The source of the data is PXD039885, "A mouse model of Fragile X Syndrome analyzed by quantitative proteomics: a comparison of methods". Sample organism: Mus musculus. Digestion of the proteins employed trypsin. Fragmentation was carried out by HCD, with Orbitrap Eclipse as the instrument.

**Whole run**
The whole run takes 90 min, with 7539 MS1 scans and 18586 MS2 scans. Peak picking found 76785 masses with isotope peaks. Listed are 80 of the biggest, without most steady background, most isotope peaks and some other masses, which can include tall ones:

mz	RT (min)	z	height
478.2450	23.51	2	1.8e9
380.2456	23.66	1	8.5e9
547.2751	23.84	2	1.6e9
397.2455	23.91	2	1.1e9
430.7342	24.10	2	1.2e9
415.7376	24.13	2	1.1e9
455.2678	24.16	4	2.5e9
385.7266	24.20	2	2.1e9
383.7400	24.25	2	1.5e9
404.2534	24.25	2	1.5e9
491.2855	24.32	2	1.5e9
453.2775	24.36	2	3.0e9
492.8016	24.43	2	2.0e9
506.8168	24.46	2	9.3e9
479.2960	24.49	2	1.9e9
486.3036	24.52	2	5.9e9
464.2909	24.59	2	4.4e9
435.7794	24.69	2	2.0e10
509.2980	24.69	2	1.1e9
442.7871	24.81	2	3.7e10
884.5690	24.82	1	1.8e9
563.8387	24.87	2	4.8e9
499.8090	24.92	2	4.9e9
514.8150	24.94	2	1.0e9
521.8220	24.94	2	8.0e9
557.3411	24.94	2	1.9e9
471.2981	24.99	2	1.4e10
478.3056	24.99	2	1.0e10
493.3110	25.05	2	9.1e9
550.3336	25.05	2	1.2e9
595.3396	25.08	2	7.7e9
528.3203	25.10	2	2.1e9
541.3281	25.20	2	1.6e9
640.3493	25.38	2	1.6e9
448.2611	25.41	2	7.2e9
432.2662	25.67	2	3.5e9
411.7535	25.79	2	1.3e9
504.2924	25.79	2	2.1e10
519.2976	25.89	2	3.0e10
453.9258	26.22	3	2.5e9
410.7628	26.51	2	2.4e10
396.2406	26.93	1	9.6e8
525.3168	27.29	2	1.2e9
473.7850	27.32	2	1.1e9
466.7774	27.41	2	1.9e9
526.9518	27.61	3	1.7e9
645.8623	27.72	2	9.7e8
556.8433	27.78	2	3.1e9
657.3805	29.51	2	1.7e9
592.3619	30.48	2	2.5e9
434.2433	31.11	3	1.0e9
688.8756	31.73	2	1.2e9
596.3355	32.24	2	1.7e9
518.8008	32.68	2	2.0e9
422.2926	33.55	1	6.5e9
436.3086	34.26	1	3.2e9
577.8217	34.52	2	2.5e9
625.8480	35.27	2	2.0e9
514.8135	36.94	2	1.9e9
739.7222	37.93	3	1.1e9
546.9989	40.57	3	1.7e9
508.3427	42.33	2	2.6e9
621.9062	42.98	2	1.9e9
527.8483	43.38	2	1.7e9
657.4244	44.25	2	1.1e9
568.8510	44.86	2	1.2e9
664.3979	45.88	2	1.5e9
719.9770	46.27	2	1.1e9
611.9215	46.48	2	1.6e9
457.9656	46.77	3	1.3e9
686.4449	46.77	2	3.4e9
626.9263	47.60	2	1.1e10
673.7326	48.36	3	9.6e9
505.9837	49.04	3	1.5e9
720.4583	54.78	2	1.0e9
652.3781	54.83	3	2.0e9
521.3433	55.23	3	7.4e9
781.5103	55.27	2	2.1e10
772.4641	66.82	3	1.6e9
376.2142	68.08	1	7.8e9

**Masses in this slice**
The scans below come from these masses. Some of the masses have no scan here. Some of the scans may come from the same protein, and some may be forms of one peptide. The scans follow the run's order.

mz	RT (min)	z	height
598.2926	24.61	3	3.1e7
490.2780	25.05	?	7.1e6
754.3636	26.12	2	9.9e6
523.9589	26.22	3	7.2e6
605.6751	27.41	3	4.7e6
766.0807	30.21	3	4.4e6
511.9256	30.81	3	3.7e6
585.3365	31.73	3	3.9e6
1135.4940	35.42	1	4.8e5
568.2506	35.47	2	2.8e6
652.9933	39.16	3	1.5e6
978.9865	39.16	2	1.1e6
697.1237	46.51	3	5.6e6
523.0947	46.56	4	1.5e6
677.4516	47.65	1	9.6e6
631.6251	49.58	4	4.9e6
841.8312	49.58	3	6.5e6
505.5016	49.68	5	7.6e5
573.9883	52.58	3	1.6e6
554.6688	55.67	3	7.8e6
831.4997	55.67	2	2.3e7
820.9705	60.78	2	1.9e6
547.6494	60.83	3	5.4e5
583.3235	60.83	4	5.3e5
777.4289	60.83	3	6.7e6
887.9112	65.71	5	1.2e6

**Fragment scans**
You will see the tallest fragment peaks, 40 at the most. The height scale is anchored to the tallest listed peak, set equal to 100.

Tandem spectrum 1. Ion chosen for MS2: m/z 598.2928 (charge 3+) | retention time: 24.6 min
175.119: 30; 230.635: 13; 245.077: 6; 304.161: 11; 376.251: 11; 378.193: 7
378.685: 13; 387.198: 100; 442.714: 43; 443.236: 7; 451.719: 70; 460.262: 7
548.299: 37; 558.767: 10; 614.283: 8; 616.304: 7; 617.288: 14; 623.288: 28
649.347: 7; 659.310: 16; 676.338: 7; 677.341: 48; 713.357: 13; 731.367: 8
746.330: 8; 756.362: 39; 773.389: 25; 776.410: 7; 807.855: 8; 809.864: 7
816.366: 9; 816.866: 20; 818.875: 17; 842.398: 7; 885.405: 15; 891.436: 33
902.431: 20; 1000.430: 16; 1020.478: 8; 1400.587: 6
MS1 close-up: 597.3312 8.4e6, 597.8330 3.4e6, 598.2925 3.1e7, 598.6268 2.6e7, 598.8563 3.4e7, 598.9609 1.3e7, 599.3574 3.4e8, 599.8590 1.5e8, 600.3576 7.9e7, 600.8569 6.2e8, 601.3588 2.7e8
Candidate peptides:
1. (tmtpro)-AGDEVDEPSERER	0.99
What each peak is:
175.119	y1
304.161	y2
460.262	y3
230.635	y3++
676.338	y5
773.389	y6
387.198	y6++
902.431	y7
451.719	y7++
558.767	y9++
623.288	y10++
376.251	b1
548.299	b3
677.341	b4
776.410	b5
891.436	b6
1020.478	b7
443.236	y3-NH3
659.310	y5-NH3
756.362	y6-NH3
378.193	y6-H2O++
378.685	y6-NH3++
885.405	y7-NH3
442.714	y7-H2O++
1000.430	y8-NH3
614.283	y10-H2O++
1400.587	y12-NH3
649.347	a4
245.077	internal DE

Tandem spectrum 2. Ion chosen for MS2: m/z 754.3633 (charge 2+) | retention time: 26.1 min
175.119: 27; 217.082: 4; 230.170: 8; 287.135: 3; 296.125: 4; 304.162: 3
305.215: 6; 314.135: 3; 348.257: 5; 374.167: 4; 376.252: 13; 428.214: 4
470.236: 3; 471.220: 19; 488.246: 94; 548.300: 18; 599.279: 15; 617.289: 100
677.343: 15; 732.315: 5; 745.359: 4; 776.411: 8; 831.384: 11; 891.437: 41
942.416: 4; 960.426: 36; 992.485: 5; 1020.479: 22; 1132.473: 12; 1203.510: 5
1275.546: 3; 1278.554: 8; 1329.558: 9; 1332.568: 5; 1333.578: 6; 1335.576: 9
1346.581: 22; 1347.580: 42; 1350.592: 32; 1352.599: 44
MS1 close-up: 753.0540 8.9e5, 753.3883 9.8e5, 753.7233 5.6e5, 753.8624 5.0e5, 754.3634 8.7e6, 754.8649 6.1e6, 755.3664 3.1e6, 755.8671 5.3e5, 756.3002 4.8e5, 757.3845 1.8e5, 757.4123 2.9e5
Against scan 1, the neutral mass is about 285.14 Da lighter. Recurring here: that scan's b1, b3, b4, b5, b6, b7, y1 and y2. Shifted by that mass: that scan's y6 to 488.246 (y4 here), y7 to 617.289 (y5 here).
Candidate peptides:
1. (tmtpro)-AGDEVDEPSER	0.99
What each peak is:
175.119	y1
304.162	y2
488.246	y4
617.289	y5
732.315	y6
831.384	y7
960.426	y8
1132.473	y10
376.252	b1
548.300	b3
677.343	b4
776.411	b5
891.437	b6
1020.479	b7
287.135	y2-NH3
374.167	y3-NH3
470.236	y4-H2O
471.220	y4-NH3
599.279	y5-H2O
942.416	y8-H2O
348.257	a1
992.485	a7
745.359	prec-H2O++
217.082	internal SE
296.125	internal EPS-H2O
314.135	internal EPS
305.215	intact tag

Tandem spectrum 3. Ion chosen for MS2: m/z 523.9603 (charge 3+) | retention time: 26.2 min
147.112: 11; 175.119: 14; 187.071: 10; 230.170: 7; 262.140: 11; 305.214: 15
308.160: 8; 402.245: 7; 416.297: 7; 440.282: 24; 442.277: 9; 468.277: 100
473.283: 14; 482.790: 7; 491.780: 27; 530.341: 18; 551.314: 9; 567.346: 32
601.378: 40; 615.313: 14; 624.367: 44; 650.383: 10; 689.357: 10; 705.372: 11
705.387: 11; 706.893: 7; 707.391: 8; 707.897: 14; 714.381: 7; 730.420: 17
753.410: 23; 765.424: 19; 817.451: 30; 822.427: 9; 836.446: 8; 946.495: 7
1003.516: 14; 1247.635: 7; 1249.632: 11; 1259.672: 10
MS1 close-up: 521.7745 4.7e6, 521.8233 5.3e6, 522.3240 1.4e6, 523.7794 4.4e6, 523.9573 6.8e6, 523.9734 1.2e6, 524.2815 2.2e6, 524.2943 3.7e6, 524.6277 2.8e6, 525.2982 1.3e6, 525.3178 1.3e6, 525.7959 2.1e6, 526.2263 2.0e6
Candidate peptides:
1. (tmtpro)-NTERPPEIGPR	0.90
What each peak is:
175.119	y1
442.277	y4
765.424	y7
305.214	intact tag

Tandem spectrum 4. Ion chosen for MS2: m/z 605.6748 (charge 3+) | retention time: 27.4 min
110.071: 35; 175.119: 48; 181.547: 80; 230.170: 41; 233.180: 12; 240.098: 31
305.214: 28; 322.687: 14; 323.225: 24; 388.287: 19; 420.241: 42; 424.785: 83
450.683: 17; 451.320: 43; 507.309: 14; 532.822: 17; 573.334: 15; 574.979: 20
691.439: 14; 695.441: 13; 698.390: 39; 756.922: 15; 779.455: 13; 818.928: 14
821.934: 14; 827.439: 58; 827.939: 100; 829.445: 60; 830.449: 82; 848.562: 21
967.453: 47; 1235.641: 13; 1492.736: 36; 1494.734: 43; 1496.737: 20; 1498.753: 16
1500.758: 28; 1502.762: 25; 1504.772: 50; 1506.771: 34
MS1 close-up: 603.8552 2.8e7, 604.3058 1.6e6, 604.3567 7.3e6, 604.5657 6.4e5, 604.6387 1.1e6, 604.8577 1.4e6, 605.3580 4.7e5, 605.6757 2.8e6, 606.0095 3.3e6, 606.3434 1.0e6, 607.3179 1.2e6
Candidate peptides:
1. (tmtpro)-DTTETDLK(tmtpro)QR	0.99
What each peak is:
175.119	y1
848.562	y4
424.785	y4++
532.822	y6++
698.390	y9++
420.241	b1
967.453	b6
756.922	b8++
305.214	intact tag

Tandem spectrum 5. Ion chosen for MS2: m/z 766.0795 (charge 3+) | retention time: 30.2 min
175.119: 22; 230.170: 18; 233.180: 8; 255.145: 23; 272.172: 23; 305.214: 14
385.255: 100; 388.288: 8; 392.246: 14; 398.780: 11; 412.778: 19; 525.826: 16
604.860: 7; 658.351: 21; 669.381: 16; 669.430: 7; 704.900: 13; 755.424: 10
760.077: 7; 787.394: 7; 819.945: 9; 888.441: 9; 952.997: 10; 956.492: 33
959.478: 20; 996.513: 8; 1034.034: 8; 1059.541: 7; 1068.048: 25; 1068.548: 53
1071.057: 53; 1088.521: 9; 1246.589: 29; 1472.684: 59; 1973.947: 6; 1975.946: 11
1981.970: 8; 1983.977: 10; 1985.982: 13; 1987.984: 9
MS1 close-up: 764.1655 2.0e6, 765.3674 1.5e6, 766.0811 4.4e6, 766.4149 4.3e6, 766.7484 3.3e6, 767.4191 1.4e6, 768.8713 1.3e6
Candidate peptides:
1. (tmtpro)-SK(tmtpro)PEGTEATESADLPR	0.99
What each peak is:
175.119	y1
272.172	y2
385.255	y3
658.351	y6
787.394	y7
888.441	y8
959.478	y9
1088.521	y10
1246.589	y12
1472.684	y14
952.997	y15++
392.246	b1
412.778	b2++
525.826	b4++
604.860	b6++
669.381	b7++
704.900	b8++
755.424	b9++
819.945	b10++
956.492	b13++
255.145	y2-NH3
760.077	prec-H2O+++
305.214	intact tag

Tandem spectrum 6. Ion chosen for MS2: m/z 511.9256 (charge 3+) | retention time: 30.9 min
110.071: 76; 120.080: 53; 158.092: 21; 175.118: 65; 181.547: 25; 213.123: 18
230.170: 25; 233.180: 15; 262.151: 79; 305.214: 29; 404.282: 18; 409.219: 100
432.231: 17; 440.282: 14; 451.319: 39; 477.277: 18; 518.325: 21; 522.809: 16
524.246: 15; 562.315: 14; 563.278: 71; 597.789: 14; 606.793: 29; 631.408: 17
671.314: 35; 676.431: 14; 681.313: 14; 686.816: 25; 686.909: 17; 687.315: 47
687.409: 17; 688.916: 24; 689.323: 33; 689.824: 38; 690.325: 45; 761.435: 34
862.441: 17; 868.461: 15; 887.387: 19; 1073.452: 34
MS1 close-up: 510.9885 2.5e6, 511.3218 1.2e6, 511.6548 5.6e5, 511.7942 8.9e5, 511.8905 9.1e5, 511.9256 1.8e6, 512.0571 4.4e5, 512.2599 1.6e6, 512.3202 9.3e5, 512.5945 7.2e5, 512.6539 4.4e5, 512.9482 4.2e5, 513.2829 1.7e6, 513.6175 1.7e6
Candidate peptides:
1. (tmtpro)-RGESEFDSFR	0.99
What each peak is:
175.118	y1
409.219	y3
524.246	y4
671.314	y5
887.387	y7
1073.452	y9
432.231	b5++
563.278	b7++
606.793	b8++
158.092	y1-NH3
597.789	b8-H2O++
120.080	F immonium
305.214	intact tag

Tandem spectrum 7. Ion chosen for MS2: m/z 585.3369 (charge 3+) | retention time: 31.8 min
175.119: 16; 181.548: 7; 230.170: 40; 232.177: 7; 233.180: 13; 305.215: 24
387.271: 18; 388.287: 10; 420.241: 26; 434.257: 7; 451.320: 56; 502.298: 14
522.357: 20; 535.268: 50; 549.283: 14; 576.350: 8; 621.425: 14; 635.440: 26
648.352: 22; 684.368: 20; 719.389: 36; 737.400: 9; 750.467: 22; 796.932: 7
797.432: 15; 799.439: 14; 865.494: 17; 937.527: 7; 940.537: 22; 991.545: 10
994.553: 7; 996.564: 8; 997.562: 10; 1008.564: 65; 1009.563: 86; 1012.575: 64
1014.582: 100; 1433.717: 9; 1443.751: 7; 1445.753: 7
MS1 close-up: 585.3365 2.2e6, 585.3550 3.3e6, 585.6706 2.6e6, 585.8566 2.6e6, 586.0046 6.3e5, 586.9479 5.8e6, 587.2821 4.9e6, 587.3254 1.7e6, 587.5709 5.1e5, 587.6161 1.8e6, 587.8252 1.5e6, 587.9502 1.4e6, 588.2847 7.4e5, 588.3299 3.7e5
Candidate peptides:
1. (tmtpro)-K(tmtpro)EAEADDVLR	0.90
What each peak is:
175.119	y1
387.271	y3
502.298	y4
684.368	b7++
305.215	intact tag

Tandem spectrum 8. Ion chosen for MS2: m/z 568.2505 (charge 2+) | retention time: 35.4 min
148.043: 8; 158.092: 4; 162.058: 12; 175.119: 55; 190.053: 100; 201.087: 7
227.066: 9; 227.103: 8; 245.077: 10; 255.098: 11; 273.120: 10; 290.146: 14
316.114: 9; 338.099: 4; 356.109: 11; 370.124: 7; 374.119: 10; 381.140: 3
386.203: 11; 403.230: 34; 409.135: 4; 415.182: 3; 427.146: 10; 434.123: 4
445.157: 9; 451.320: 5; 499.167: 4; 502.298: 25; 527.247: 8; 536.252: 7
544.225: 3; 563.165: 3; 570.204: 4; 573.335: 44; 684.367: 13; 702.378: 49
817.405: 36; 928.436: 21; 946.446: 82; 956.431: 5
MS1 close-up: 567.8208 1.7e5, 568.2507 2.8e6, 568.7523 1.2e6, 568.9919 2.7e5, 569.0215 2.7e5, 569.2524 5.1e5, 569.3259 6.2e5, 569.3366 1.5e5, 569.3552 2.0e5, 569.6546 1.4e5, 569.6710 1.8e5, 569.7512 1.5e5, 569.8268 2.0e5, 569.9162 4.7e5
Candidate peptides:
1. (ac)-M(ox)EDEAVLDR	0.99
What each peak is:
175.119	y1
290.146	y2
403.230	y3
502.298	y4
573.335	y5
702.378	y6
817.405	y7
946.446	y8
190.053	b1
434.123	b3
563.165	b4
158.092	y1-NH3
273.120	y2-NH3
386.203	y3-NH3
684.367	y6-H2O
928.436	y8-H2O
255.098	b2-CH4SO
370.124	b3-CH4SO
499.167	b4-CH4SO
570.204	b5-CH4SO
162.058	a1
536.252	prec-CH4SO++
201.087	internal EA
227.066	internal ED-H2O
245.077	internal ED
316.114	internal DEA
356.109	internal EDE-H2O
374.119	internal EDE
415.182	internal DEAV
445.157	internal EDEA

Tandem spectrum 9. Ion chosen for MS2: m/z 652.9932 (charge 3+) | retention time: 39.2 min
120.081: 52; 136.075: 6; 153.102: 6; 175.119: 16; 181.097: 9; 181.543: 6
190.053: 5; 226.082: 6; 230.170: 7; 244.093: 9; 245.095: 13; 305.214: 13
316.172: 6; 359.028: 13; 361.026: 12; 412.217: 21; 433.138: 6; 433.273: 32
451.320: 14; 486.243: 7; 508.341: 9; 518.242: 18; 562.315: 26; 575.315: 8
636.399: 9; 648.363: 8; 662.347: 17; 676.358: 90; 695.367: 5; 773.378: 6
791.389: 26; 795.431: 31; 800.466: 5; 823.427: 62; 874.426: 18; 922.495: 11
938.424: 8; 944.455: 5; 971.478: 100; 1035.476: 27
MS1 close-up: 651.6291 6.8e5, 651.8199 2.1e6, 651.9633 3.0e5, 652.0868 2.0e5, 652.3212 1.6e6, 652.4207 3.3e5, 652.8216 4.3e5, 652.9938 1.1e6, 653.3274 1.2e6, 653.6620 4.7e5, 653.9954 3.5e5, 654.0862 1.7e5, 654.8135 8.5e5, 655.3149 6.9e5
Candidate peptides:
1. (tmtpro)-QENFVPM(ox)ESSALER	0.99
What each peak is:
175.119	y1
575.315	y5
662.347	y6
791.389	y7
938.424	y8
1035.476	y9
518.242	y9++
433.273	b1
562.315	b2
676.358	b3
823.427	b4
922.495	b5
773.378	y7-H2O
874.426	y8-CH4SO
971.478	y9-CH4SO
486.243	y9-CH4SO++
648.363	a3
795.431	a4
226.082	internal EN-H2O
244.093	internal EN
245.095	internal PM(ox)
120.081	F immonium
305.214	intact tag

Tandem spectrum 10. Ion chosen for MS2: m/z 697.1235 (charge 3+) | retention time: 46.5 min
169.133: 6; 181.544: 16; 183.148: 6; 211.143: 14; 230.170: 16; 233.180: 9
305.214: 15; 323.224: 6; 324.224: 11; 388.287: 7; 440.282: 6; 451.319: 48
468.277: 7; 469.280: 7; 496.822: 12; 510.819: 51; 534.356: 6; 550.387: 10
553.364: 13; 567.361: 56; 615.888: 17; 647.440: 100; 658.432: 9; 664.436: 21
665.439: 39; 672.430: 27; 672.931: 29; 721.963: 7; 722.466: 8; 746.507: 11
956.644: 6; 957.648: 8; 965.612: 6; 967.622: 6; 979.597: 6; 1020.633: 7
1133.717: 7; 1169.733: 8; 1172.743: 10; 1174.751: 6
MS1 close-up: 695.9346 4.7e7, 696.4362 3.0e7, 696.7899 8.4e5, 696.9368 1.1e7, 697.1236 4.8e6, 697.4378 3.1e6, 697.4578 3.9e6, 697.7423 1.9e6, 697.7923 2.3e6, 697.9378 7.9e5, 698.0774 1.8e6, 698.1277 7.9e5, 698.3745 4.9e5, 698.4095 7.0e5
Candidate peptides:
1. (tmtpro)-K(tmtpro)GPELPLVPVK(tmtpro)	0.99
What each peak is:
451.319	y1
550.387	y2
647.440	y3
324.224	y3++
746.507	y4
956.644	y6
1020.633	b4
510.819	b4++
1133.717	b5
567.361	b5++
615.888	b6++
672.430	b7++
721.963	b8++
183.148	internal LP-CO
211.143	internal LP
305.214	intact tag
672.931	b7++ 13C
722.466	b8++ 13C

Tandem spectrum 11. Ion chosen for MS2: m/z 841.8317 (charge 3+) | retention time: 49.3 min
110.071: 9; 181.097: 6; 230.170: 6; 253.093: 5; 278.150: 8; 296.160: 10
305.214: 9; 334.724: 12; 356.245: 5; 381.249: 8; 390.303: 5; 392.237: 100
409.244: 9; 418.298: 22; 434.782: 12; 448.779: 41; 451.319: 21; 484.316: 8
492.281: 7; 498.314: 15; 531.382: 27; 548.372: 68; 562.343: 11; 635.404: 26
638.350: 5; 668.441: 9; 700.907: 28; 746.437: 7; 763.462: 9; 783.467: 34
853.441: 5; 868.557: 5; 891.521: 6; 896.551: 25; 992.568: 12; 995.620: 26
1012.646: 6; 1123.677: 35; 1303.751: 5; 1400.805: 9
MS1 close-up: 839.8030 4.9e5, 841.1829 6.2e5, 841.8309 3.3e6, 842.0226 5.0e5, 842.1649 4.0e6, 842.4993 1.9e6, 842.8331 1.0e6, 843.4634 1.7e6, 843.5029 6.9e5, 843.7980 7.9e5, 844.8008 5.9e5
Candidate peptides:
1. (tmtpro)-LLHDLVQPPTITQQSPK(tmtpro)	0.99
What each peak is:
451.319	y1
548.372	y2
635.404	y3
763.462	y4
891.521	y5
992.568	y6
1303.751	y9
1400.805	y10
700.907	y10++
418.298	b1
531.382	b2
668.441	b3
334.724	b3++
783.467	b4
392.237	b4++
896.551	b5
448.779	b5++
995.620	b6
498.314	b6++
1123.677	b7
562.343	b7++
746.437	y4-NH3
390.303	a1
868.557	a5
253.093	internal HD
278.150	internal PPT-H2O
296.160	internal PPT
409.244	internal PPTI
638.350	internal PPTITQ
110.071	H immonium
305.214	intact tag

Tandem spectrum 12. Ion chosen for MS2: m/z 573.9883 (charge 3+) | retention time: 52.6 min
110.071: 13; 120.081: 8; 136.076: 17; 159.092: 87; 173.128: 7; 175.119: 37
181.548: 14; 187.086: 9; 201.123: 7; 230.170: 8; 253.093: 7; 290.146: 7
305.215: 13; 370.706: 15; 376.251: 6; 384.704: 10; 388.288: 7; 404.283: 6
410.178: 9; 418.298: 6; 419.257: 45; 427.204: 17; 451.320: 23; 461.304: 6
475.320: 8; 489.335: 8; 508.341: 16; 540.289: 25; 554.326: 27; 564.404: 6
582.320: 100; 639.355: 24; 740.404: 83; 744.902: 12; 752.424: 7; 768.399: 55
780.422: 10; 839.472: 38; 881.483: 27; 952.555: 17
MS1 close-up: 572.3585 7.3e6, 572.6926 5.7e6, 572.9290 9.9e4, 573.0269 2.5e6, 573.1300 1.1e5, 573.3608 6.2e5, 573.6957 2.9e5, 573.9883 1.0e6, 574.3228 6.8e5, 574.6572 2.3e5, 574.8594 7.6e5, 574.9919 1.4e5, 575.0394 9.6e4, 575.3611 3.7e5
Candidate peptides:
1. (tmtpro)-NYWLVTVLHDR	0.99
What each peak is:
175.119	y1
290.146	y2
427.204	y3
540.289	y4
639.355	y5
740.404	y6
370.706	y6++
839.472	y7
952.555	y8
419.257	b1
582.320	b2
768.399	b3
881.483	b4
410.178	y3-NH3
554.326	a2
173.128	internal VT-CO
201.123	internal VT
253.093	internal HD
110.071	H immonium
136.076	Y immonium
159.092	W immonium
305.215	intact tag

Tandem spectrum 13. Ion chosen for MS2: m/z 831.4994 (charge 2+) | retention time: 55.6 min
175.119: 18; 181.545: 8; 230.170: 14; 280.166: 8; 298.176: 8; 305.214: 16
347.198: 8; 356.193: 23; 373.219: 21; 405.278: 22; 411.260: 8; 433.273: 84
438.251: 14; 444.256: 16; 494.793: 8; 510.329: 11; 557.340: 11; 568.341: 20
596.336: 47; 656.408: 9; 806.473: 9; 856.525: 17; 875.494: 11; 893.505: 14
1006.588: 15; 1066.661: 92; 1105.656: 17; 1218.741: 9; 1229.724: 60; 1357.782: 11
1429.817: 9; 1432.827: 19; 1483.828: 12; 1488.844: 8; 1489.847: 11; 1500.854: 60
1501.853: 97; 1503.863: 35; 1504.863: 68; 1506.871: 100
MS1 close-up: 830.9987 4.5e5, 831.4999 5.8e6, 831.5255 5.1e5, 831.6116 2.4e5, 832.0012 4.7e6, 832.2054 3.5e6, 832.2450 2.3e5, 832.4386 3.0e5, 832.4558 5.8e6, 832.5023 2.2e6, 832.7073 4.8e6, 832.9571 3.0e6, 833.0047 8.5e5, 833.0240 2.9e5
Candidate peptides:
1. (tmtpro)-QYPISLVLAPTR	0.99
What each peak is:
175.119	y1
373.219	y3
444.256	y4
557.340	y5
656.408	y6
856.525	y8
1066.661	y10
1229.724	y11
433.273	b1
596.336	b2
806.473	b4
893.505	b5
1006.588	b6
1105.656	b7
1218.741	b8
356.193	y3-NH3
875.494	b5-H2O
405.278	a1
568.341	a2
280.166	internal PIS-H2O
298.176	internal PIS
411.260	internal PISL
510.329	internal PISLV
305.214	intact tag

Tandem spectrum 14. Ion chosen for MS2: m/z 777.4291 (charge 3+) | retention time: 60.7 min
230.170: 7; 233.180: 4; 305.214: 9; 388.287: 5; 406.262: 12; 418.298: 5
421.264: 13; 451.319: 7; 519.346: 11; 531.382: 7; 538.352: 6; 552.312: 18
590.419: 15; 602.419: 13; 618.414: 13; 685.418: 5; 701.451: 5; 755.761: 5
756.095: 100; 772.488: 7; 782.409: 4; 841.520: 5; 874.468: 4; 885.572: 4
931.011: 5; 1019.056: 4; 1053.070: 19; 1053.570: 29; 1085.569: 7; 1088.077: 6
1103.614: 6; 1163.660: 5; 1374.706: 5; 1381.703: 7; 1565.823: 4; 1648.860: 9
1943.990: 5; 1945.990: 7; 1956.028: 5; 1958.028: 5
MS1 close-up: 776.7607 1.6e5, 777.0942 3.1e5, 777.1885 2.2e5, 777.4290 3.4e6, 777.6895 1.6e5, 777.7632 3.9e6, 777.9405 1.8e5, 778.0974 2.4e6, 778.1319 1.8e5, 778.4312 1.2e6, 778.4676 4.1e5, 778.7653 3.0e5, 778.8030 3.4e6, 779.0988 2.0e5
Candidate peptides:
1. (tmtpro)-TLVM(ox)AIYDFDRFSK(tmtpro)	0.99
What each peak is:
451.319	y1
538.352	y2
685.418	y3
841.520	y4
421.264	y4++
1103.614	y6
552.312	y6++
1381.703	y8
1565.823	y10
406.262	b1
519.346	b2
618.414	b3
1648.860	y11-CH4SO
701.451	b4-CH4SO
772.488	b5-CH4SO
885.572	b6-CH4SO
1163.660	b8-CH4SO
590.419	a3
756.095	prec-CH4SO+++
305.214	intact tag

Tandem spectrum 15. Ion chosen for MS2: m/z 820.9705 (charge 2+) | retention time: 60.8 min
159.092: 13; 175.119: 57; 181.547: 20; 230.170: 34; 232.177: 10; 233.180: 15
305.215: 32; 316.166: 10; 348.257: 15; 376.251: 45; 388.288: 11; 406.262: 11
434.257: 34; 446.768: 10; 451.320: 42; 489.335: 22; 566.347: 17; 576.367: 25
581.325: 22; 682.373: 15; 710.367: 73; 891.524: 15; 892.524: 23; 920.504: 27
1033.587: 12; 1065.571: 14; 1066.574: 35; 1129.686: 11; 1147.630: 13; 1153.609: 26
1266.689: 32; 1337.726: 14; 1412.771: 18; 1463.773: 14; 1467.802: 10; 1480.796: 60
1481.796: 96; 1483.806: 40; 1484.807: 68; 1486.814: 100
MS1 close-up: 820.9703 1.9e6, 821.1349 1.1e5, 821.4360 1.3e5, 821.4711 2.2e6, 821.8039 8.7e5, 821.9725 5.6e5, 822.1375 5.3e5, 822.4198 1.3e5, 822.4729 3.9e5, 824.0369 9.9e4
Candidate peptides:
1. (tmtpro)-ALSPFAIAYLDR	0.90
What each peak is:
175.119	y1
1065.571	y9
376.251	b1
489.335	b2
576.367	b3
891.524	b6
348.257	a1
305.215	intact tag
Looks chimeric with: (tmtpro)-EFEPLLNWMK(tmtpro)DK(tmtpro), charge 3, m/z 821.47; its peaks: y1 451.320, y2 566.347, b2 581.325, b3 710.367, b5 920.504, b6 1033.587, y4 1129.686, b7 1147.630

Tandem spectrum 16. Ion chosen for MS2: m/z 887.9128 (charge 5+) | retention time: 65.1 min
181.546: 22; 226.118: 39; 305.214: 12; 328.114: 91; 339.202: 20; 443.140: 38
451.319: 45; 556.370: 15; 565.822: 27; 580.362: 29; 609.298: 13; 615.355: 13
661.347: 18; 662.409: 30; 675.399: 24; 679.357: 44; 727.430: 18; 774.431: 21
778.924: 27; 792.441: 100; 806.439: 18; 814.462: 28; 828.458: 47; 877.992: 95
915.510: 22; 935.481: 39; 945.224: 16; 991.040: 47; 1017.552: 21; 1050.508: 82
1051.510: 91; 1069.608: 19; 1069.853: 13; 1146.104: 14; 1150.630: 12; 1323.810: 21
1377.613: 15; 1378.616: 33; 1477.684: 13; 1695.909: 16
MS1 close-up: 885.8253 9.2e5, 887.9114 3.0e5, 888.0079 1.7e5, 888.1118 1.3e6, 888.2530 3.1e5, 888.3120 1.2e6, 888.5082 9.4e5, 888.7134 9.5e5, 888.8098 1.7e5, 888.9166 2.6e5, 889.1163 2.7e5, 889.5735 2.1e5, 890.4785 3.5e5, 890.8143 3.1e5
Candidate peptides:
1. (tmtpro)-EASSLPQLVEMIADHQIETGLLK(tmtpro)PDLK(tmtpro)DK(tmtpro)	0.90
What each peak is:
451.319	y1
556.370	y4++
1323.810	y6
662.409	y6++
945.224	y17+++
1069.608	y20+++
679.357	b4
792.441	b5
1017.552	b7
661.347	b4-H2O
774.431	b5-H2O
339.202	internal LPQ
305.214	intact tag

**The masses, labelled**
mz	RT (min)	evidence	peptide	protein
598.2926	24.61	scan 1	(tmtpro)-AGDEVDEPSERER	Znf512
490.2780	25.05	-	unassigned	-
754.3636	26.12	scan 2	(tmtpro)-AGDEVDEPSER	Znf512
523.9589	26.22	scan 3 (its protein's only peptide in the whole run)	(tmtpro)-NTERPPEIGPR	Lmtk3 (rests on one peptide)
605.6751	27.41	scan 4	(tmtpro)-DTTETDLK(tmtpro)QR	Vwa8
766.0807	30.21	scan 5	(tmtpro)-SK(tmtpro)PEGTEATESADLPR	Cacna1b
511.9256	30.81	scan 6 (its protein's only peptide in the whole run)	(tmtpro)-RGESEFDSFR	Ythdc2 (rests on one peptide)
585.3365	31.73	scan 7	(tmtpro)-K(tmtpro)EAEADDVLR	Cacna1b
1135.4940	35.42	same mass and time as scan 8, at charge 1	(ac)-M(ox)EDEAVLDR	Slc4a4
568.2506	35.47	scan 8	(ac)-M(ox)EDEAVLDR	Slc4a4
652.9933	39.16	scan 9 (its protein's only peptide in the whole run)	(tmtpro)-QENFVPM(ox)ESSALER	Camta1 (rests on one peptide)
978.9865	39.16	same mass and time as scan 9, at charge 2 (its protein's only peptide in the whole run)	(tmtpro)-QENFVPM(ox)ESSALER	Camta1 (rests on one peptide)
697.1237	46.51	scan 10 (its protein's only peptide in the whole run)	(tmtpro)-K(tmtpro)GPELPLVPVK(tmtpro)	Snrnp40 (rests on one peptide)
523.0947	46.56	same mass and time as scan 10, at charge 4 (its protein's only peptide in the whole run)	(tmtpro)-K(tmtpro)GPELPLVPVK(tmtpro)	Snrnp40 (rests on one peptide)
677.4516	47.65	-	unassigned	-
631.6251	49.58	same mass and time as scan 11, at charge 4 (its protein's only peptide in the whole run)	(tmtpro)-LLHDLVQPPTITQQSPK(tmtpro)	Nrcam (rests on one peptide)
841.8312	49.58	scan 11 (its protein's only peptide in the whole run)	(tmtpro)-LLHDLVQPPTITQQSPK(tmtpro)	Nrcam (rests on one peptide)
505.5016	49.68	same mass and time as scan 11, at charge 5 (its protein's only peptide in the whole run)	(tmtpro)-LLHDLVQPPTITQQSPK(tmtpro)	Nrcam (rests on one peptide)
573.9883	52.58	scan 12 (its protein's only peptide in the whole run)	(tmtpro)-NYWLVTVLHDR	Prorsd1 (rests on one peptide)
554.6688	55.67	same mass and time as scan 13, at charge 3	(tmtpro)-QYPISLVLAPTR	D1Pas1 (or a close relative)
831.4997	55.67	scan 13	(tmtpro)-QYPISLVLAPTR	D1Pas1 (or a close relative)
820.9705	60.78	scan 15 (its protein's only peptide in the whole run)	(tmtpro)-ALSPFAIAYLDR	Tmem214 (rests on one peptide)
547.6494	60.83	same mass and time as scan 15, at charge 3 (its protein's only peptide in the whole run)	(tmtpro)-ALSPFAIAYLDR	Tmem214 (rests on one peptide)
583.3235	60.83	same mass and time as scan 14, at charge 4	(tmtpro)-TLVM(ox)AIYDFDRFSK(tmtpro)	Syt2
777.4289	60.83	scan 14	(tmtpro)-TLVM(ox)AIYDFDRFSK(tmtpro)	Syt2
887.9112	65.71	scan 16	(tmtpro)-EASSLPQLVEMIADHQIETGLLK(tmtpro)PDLK(tmtpro)DK(tmtpro)	Slc4a4

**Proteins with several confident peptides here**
- Scans 1 and 2: 2 peptides of Zinc finger protein 512 (Znf512, Q69Z99). These scans cover residues 231-243 of its 562 residues.
- Scans 5 and 7: 2 peptides of Voltage-dependent N-type calcium channel subunit alpha-1B (Cacna1b, O55017). These scans cover residues 834-849 and 1098-1107 of its 2327 residues.
- Scans 8 and 16: 2 peptides of Electrogenic sodium bicarbonate cotransporter 1 (Slc4a4, O88343). These scans cover residues 1-9 and 175-203 of its 1079 residues.